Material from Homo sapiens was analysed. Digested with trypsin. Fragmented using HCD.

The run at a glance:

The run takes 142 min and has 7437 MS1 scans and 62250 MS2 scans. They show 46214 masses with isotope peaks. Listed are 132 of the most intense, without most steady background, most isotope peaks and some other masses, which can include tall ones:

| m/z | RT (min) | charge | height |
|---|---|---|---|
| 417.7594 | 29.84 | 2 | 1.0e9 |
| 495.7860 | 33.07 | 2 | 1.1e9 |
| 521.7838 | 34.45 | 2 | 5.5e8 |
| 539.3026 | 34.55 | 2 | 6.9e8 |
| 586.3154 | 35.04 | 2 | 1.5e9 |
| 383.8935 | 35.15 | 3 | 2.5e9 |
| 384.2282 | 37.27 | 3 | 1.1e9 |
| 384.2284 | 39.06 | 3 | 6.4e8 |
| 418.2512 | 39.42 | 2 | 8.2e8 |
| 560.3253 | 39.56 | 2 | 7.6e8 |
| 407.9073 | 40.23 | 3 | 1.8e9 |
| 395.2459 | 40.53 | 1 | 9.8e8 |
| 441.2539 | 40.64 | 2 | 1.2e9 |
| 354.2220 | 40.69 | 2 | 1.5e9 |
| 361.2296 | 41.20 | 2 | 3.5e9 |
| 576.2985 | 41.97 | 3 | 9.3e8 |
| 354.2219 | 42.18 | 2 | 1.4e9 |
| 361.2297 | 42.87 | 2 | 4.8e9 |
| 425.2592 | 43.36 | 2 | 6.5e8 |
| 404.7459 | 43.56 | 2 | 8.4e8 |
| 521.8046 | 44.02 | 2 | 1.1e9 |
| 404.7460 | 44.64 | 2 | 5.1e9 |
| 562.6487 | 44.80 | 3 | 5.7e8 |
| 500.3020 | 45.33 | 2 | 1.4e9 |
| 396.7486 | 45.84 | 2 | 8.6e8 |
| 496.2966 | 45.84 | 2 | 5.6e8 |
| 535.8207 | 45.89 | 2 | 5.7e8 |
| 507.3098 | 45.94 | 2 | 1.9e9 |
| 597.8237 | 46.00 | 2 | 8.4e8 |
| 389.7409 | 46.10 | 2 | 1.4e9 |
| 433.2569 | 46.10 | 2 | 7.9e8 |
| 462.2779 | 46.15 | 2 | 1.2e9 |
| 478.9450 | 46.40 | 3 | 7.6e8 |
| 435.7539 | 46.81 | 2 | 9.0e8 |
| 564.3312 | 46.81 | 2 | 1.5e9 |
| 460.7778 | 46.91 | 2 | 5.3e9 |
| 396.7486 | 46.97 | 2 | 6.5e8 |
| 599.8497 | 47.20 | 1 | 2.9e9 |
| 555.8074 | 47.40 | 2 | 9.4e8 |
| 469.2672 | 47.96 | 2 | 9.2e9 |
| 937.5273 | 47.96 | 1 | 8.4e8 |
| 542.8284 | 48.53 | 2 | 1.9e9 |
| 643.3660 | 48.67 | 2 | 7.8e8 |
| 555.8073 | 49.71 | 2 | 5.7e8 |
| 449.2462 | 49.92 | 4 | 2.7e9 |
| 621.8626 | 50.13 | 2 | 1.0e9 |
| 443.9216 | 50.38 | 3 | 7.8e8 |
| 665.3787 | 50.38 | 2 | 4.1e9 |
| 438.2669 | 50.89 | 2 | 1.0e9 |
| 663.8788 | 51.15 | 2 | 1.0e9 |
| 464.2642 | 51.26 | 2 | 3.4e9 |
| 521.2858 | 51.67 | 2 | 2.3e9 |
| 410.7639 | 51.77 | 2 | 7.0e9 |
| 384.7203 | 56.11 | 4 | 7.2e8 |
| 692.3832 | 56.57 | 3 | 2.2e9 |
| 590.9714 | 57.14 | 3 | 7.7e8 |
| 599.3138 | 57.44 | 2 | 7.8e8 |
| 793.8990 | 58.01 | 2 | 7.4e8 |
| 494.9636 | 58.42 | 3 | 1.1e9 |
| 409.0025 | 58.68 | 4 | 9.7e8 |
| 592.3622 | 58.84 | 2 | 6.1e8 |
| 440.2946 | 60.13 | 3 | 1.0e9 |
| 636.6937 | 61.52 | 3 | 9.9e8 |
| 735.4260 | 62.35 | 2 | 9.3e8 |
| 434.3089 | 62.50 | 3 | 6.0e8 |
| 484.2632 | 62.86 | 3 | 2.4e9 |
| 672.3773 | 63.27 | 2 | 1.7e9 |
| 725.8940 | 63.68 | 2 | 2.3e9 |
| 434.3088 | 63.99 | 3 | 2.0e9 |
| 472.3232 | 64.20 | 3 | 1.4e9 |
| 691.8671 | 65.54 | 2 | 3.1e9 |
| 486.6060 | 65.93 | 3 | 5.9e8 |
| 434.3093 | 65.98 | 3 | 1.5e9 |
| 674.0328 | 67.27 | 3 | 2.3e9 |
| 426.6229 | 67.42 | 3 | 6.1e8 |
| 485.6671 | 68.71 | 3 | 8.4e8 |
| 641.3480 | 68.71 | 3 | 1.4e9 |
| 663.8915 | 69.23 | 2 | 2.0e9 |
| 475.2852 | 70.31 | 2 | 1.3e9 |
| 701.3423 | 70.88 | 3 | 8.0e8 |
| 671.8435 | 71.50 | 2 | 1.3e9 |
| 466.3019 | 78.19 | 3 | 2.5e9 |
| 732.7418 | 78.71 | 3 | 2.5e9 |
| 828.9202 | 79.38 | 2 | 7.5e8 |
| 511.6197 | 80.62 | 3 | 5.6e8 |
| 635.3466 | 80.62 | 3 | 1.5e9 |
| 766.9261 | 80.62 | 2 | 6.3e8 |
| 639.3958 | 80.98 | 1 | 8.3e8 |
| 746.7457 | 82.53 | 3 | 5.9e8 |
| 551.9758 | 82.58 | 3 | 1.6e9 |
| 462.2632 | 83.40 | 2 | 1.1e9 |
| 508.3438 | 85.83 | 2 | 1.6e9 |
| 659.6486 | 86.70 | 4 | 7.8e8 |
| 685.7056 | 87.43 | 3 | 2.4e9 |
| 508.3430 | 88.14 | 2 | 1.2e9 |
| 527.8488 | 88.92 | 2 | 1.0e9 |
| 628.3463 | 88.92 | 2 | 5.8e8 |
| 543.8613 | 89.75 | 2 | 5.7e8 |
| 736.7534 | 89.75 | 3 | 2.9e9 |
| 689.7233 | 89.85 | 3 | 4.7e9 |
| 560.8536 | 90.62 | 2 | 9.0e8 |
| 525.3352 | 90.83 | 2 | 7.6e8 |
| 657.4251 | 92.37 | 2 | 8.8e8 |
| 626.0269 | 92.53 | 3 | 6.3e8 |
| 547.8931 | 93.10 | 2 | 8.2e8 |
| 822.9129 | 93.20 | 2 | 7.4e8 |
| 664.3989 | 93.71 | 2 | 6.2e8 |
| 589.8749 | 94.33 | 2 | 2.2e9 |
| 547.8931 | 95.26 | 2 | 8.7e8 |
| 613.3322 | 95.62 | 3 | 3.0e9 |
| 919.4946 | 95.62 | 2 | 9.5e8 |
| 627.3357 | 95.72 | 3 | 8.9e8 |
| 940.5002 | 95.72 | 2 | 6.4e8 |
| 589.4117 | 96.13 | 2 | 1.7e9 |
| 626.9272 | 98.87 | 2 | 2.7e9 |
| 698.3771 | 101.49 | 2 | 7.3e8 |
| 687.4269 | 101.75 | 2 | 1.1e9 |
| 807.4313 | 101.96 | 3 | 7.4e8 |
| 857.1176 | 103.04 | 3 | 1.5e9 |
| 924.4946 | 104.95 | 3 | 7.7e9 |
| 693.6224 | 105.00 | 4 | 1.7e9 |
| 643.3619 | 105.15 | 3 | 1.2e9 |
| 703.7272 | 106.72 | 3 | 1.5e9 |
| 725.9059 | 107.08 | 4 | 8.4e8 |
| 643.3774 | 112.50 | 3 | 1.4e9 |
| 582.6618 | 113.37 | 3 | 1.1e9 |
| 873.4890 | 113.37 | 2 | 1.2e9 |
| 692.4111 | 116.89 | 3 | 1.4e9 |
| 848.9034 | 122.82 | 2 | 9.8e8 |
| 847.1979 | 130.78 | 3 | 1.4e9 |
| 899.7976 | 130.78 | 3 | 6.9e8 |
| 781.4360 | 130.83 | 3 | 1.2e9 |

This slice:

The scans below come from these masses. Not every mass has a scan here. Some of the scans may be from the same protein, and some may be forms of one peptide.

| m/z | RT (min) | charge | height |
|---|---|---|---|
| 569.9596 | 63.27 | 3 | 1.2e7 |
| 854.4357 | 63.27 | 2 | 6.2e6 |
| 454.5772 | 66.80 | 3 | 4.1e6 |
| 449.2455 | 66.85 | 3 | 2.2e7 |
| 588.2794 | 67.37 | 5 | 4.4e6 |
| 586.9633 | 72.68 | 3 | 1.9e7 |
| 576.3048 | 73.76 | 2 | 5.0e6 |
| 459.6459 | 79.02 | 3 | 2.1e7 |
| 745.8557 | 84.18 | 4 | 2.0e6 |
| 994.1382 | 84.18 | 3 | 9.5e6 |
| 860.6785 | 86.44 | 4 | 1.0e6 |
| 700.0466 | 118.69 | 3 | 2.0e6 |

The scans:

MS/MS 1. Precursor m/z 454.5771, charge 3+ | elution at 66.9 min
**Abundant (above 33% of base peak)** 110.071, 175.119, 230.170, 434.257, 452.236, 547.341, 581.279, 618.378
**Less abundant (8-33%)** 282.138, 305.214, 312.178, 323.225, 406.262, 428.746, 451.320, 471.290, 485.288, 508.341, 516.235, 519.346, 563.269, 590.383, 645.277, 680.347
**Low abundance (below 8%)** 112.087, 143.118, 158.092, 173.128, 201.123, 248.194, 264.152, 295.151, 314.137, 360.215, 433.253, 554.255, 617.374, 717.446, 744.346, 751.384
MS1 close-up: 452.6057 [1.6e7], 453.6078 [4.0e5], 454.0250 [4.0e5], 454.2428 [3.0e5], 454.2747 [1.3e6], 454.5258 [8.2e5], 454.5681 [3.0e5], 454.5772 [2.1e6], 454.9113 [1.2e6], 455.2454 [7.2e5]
Matched peaks:
y1 +R	175.119
y2 +H	312.178
y4 +GM(ox)	516.235
y5 +E	645.277
y6 +V	744.346
b1 +(tmtpro)-E	434.257
b2 +L	547.341
b3 +A	618.378
b4 +V	717.446
y1-NH3	158.092
y2-NH3	295.151
y4-CH4SO	452.236
y5-CH4SO	581.279
y5-H2O++	314.137
y6-CH4SO	680.347
y7-CH4SO	751.384
a1	406.262
a2	519.346
a3	590.383
imm H	110.071
imm R-NH3	112.087
intact tag	305.214
Best match: (tmtpro)-ELAVEGM(ox)HR [confident]

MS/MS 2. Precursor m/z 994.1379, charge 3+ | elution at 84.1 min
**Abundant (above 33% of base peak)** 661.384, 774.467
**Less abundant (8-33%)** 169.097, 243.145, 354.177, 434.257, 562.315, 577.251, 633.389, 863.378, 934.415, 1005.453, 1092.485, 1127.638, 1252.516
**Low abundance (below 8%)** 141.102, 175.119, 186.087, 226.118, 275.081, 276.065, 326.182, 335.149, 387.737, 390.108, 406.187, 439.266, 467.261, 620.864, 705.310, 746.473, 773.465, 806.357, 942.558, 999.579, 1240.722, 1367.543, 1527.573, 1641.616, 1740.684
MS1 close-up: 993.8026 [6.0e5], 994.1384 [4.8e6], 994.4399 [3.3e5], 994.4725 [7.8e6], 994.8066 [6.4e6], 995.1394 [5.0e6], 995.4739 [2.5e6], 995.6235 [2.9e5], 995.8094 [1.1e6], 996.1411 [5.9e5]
Matched peaks:
y1 +R	175.119
y2 +C(cam)	335.149
y3 +A	406.187
y5 +GN	577.251
y6 +Q	705.310
y7 +T	806.357
y8 +G	863.378
y9 +A	934.415
y10 +A	1005.453
y11 +S	1092.485
y12 +C(cam)	1252.516
y13 +D	1367.543
y14 +C(cam)	1527.573
y15 +N	1641.616
y16 +V	1740.684
b1 +(tmtpro)-E	434.257
b2 +Q	562.315
b3 +V	661.384
b4 +L	774.467
b6 +PA	942.558
b7 +G	999.579
b8 +Q	1127.638
b9 +I	1240.722
a3	633.389
a4	746.473
int(PA-CO)	141.102
int(PA)	169.097
int(GQ)	186.087
int(PAG)	226.118
int(NC(cam))	275.081
int(C(cam)D)	276.065
int(PAGQ)	354.177
int(NC(cam)D)	390.108
int(PAGQI)	467.261
Best match: (tmtpro)-EQVLPAGQIVNC(cam)DC(cam)SAAGTQGNAC(cam)R [confident]

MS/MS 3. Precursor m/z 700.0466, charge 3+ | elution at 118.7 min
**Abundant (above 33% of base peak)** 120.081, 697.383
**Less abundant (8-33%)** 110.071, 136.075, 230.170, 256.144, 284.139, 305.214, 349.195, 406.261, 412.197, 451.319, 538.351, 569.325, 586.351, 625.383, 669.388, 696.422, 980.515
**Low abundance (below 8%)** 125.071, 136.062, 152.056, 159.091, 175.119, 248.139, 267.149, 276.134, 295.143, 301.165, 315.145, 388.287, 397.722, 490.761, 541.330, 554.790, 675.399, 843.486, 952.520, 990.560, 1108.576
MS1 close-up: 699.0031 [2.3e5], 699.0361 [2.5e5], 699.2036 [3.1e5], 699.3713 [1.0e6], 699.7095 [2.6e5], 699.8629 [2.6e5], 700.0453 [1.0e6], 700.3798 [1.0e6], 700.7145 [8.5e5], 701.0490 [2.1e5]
Matched peaks:
y1 +K(tmtpro)	451.319
y2 +S	538.351
y3 +S	625.383
y4 +A	696.422
y5 +F	843.486
y6 +F	990.560
b1 +(tmtpro)-T	406.261
b2 +Y	569.325
b3 +Q	697.383
b5 +PW	980.515
b6 +Q	1108.576
a2	541.330
a3	669.388
a5	952.520
int(QF-CO)	248.139
int(PW-CO)	256.144
int(FF-CO)	267.149
int(QF)	276.134
int(PW)	284.139
int(FF)	295.143
int(WQ)	315.145
int(QPW)	412.197
imm F	120.081
imm Y	136.075
imm W	159.091
intact tag	305.214
Best match: (tmtpro)-TYQPWQFFASSK(tmtpro) [confident]

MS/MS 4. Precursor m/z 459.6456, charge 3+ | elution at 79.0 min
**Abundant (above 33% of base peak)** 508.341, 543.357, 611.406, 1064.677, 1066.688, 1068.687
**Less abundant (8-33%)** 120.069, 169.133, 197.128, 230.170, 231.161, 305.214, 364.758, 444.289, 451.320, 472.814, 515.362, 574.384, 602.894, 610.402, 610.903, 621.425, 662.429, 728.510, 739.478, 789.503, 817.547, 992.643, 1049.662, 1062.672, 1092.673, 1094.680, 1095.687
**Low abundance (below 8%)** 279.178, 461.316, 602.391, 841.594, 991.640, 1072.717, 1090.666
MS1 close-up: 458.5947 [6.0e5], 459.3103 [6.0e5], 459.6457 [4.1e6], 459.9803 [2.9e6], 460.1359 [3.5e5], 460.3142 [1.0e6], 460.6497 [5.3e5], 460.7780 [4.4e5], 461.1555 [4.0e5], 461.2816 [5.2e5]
Matched peaks:
y1 +K(tmtpro)	451.320
y2 +G	508.341
y3 +L	621.425
y5 +PV	817.547
b1 +(tmtpro)-R	461.316
b1++	231.161
b2-NH3	543.357
b4-NH3	739.478
intact tag	305.214
Best match: (tmtpro)-RVPVLGK(tmtpro) [confident]

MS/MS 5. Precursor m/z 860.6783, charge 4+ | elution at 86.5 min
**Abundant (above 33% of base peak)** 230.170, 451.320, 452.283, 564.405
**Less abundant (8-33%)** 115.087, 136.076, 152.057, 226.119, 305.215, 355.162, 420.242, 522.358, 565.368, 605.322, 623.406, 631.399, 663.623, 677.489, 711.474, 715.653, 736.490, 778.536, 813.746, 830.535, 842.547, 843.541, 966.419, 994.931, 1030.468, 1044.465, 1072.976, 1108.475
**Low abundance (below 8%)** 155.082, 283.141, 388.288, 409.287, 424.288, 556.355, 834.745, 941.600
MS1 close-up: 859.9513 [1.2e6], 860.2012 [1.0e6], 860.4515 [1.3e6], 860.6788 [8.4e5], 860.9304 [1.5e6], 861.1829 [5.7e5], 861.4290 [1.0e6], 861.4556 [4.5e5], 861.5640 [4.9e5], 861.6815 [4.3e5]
Matched peaks:
y1 +K(tmtpro)	451.320
y2 +L	564.405
y3 +L	677.489
y4 +T	778.536
y5 +Y	941.600
b1 +(tmtpro)-D	420.242
b3 +GQ	605.322
b7	1108.475
b14++	966.419
b15++ +G	994.931
b15+++	663.623
b16++ +V	1044.465
b17++ +G	1072.976
b17+++	715.653
int(GP)	155.082
int(QP)	226.119
int(GQP)	283.141
int(PQE)	355.162
imm Y	136.076
intact tag	305.215
Best match: (tmtpro)-DGQPC(cam)MDHDRQTGEGVGPQEYTLLK(tmtpro) [confident]

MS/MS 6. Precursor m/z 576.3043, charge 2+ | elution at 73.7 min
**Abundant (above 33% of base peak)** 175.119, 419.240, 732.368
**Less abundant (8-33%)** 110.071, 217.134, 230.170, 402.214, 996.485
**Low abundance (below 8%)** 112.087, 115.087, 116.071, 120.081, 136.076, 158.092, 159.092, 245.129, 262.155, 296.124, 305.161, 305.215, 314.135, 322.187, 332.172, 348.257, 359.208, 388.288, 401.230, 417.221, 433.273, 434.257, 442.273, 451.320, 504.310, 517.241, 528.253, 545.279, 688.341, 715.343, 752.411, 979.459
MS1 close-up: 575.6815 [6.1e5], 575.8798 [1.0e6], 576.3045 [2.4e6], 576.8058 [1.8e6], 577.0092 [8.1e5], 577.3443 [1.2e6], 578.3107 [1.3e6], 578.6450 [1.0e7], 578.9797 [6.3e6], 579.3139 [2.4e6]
Matched peaks:
y1 +R	175.119
y2 +F	322.187
y3 +P	419.240
y6 +PTD	732.368
y1-NH3	158.092
y2-NH3	305.161
y3-H2O	401.230
y3-NH3	402.214
y4-NH3	517.241
y6-NH3	715.343
int(PF-CO)	217.134
int(PF)	245.129
int(PTD-H2O)	296.124
int(PTD)	314.135
imm R-NH3	112.087
imm F	120.081
intact tag	305.215
Best match: (tmtpro)-DPTDPFR [probable]

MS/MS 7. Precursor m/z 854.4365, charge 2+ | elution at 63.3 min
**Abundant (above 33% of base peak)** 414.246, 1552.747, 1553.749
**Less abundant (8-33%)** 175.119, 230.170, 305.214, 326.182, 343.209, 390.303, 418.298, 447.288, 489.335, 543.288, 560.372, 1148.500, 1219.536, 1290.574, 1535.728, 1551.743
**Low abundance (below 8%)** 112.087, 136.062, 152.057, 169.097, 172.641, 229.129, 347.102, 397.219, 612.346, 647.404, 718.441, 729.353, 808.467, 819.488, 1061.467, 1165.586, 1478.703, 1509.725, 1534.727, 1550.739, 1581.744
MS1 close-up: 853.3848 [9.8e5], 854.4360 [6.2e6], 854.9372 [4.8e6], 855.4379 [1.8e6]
Matched peaks:
y1 +R	175.119
y3 +PA	343.209
y4 +A	414.246
y5 +E	543.288
y7 +GE	729.353
y10 +ATC(cam)	1061.467
y11 +S	1148.500
y12 +A	1219.536
y13 +A	1290.574
b1 +(tmtpro)-I	418.298
b2 +A	489.335
b3 +A	560.372
b4 +S	647.404
b5 +A	718.441
b6 +T	819.488
b9 +C(cam)GE	1165.586
y2-NH3	229.129
y3-NH3	326.182
y4-NH3	397.219
a1	390.303
int(AP)	169.097
int(C(cam)GE)	347.102
imm R-NH3	112.087
intact tag	305.214
Best match: (tmtpro)-IAASATC(cam)GEEAPAR [confident]

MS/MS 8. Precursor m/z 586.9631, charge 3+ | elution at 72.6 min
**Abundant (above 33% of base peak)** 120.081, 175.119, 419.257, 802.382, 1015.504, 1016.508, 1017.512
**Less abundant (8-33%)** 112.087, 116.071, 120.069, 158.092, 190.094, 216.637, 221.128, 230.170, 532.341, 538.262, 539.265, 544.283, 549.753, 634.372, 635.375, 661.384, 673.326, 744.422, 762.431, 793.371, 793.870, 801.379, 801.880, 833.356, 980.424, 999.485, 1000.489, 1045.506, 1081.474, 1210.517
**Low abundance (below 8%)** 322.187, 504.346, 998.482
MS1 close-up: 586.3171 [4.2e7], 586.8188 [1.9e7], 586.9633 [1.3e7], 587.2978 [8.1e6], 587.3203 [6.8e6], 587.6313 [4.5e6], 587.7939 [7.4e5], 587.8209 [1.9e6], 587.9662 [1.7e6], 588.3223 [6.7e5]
Matched peaks:
y1 +R	175.119
y3++ +TR	216.637
y8++	549.753
b1 +(tmtpro)-N	419.257
b2 +L	532.341
b3 +E	661.384
b4 +T	762.431
y1-NH3	158.092
y4-NH3	544.283
y5-NH3	673.326
y6-NH3	833.356
y7-NH3	980.424
y8-NH3	1081.474
y9-NH3	1210.517
b4-H2O	744.422
a2	504.346
imm R-NH3	112.087
imm F	120.081
Best match: (tmtpro)-NLETFC(cam)EETRR [confident]

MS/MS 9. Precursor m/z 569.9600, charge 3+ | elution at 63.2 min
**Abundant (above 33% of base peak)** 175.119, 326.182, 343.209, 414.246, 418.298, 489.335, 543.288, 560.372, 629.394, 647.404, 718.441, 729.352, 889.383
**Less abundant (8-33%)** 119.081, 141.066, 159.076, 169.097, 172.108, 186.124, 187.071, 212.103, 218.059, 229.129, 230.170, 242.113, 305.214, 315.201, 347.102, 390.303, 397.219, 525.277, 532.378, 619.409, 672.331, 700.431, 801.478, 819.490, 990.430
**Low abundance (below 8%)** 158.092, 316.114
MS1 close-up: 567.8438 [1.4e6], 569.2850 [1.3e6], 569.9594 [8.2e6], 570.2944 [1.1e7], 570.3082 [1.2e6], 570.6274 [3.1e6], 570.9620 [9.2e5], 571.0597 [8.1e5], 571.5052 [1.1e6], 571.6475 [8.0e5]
Same neutral mass as scan 7, in a different charge state and at about the same time. Shared peaks include that scan's b4, b5, b6, y1, y3, y4, y5 and y7.
Matched peaks:
y1 +R	175.119
y3 +PA	343.209
y3++	172.108
y4 +A	414.246
y5 +E	543.288
y6 +E	672.331
y7 +G	729.352
y8 +C(cam)	889.383
y9 +T	990.430
b1 +(tmtpro)-I	418.298
b2 +A	489.335
b3 +A	560.372
b4 +S	647.404
b5 +A	718.441
b6 +T	819.490
y1-NH3	158.092
y2-NH3	229.129
y3-NH3	326.182
y4-NH3	397.219
y5-H2O	525.277
b4-H2O	629.394
b5-H2O	700.431
b6-H2O	801.478
a1	390.303
a3	532.378
a4	619.409
int(AS-H2O)	141.066
int(AS)	159.076
int(AP)	169.097
int(GE)	187.071
int(C(cam)G)	218.059
int(GEE)	316.114
int(C(cam)GE)	347.102
intact tag	305.214
Best match: (tmtpro)-IAASATC(cam)GEEAPAR [confident]

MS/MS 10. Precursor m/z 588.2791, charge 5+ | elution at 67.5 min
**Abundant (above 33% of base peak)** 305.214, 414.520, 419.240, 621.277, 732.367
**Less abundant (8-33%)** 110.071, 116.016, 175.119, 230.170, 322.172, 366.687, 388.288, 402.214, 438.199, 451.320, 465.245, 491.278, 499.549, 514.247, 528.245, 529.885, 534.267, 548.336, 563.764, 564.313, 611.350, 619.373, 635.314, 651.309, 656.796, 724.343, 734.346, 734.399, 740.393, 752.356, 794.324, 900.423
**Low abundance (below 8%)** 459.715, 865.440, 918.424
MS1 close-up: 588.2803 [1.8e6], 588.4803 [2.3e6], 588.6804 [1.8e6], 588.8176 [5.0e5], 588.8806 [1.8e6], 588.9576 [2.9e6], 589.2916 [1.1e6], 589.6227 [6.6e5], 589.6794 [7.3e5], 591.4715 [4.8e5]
Compared with scan 6, this peptide measures about 1785.77 Da heavier. Recurring here: scan 6's y1, y3 and y6.
Matched peaks:
y1 +R	175.119
y3 +PF	419.240
y4 +D	534.267
y5 +T	635.314
y6 +P	732.367
y6++	366.687
b1 +(tmtpro)-C(cam)	465.245
b2 +V	564.313
b3 +C(cam)	724.343
b5 +HG	918.424
b5++	459.715
b6++ +H	528.245
b7++ +A	563.764
b8++ +D	621.277
b8+++	414.520
b9++ +A	656.796
b9+++	438.199
b11++ +C(cam)D	794.324
b11+++	529.885
y3-NH3	402.214
int(K(tmtpro)D)	548.336
int(DAK(tmtpro))	619.373
int(DAK(tmtpro)D)	734.399
imm H	110.071
intact tag	305.214
Best match: (tmtpro)-C(cam)VC(cam)HGHADAC(cam)DAK(tmtpro)DPTDPFR [confident]

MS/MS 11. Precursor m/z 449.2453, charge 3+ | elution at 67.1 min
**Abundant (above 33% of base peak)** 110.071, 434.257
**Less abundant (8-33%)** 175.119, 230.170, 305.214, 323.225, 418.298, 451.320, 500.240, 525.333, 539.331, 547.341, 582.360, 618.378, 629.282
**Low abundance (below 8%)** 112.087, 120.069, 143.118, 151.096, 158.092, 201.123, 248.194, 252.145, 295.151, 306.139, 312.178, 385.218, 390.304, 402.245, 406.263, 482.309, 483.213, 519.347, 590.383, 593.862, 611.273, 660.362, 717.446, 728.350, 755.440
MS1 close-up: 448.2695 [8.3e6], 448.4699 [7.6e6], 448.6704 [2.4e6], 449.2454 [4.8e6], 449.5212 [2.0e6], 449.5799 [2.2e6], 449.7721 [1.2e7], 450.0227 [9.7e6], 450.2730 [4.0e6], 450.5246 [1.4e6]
Against scan 1, this peptide measures about 16.00 Da lighter. Shared peaks include scan 1's b1, b2, b3, b4, y1 and y2. Shifted by that mass: scan 1's y4 to 500.240, y5 to 629.282, y6 to 728.350.
Matched peaks:
y1 +R	175.119
y2 +H	312.178
y4 +GM	500.240
y5 +E	629.282
y6 +V	728.350
b1 +(tmtpro)-E	434.257
b2 +L	547.341
b3 +A	618.378
b4 +V	717.446
y1-NH3	158.092
y2-NH3	295.151
y4-NH3	483.213
y5-H2O	611.273
y5-H2O++	306.139
a1	406.263
a2	519.347
a3	590.383
imm H	110.071
imm R-NH3	112.087
intact tag	305.214
Best match: (tmtpro)-ELAVEGMHR [confident]

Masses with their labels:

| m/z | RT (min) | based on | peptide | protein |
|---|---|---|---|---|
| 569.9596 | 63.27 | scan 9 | (tmtpro)-IAASATC(cam)GEEAPAR | LAMA5 |
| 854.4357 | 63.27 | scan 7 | (tmtpro)-IAASATC(cam)GEEAPAR | LAMA5 |
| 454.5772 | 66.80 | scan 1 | (tmtpro)-ELAVEGM(ox)HR | LARS1 |
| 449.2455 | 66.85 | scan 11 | (tmtpro)-ELAVEGMHR | LARS1 |
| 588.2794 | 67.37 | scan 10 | (tmtpro)-C(cam)VC(cam)HGHADAC(cam)DAK(tmtpro)DPTDPFR | LAMA5 |
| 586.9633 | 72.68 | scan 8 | (tmtpro)-NLETFC(cam)EETRR | LARS1 |
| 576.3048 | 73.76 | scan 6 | (tmtpro)-DPTDPFR | LAMA5 |
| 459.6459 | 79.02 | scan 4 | (tmtpro)-RVPVLGK(tmtpro) | LARS1 |
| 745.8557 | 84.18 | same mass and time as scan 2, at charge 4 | (tmtpro)-EQVLPAGQIVNC(cam)DC(cam)SAAGTQGNAC(cam)R | LAMA5 |
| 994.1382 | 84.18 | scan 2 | (tmtpro)-EQVLPAGQIVNC(cam)DC(cam)SAAGTQGNAC(cam)R | LAMA5 |
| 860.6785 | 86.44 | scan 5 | (tmtpro)-DGQPC(cam)MDHDRQTGEGVGPQEYTLLK(tmtpro) | LARS1 |
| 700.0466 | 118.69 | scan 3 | (tmtpro)-TYQPWQFFASSK(tmtpro) | LAMA5 |

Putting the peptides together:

- Scans 1, 4, 5, 8 and 11: 4 peptides of Leucine--tRNA ligase, cytoplasmic (LARS1, Q9P2J5). These scans cover residues 244-268, 549-559, 837-845 and 1127-1133 of its 1176 residues.
- Scans 2, 3, 6, 7, 9 and 10: 5 peptides of Laminin subunit alpha-5 (LAMA5, O15230). These scans cover residues 58-71, 181-192, 300-319 and 483-507 of its 3695 residues.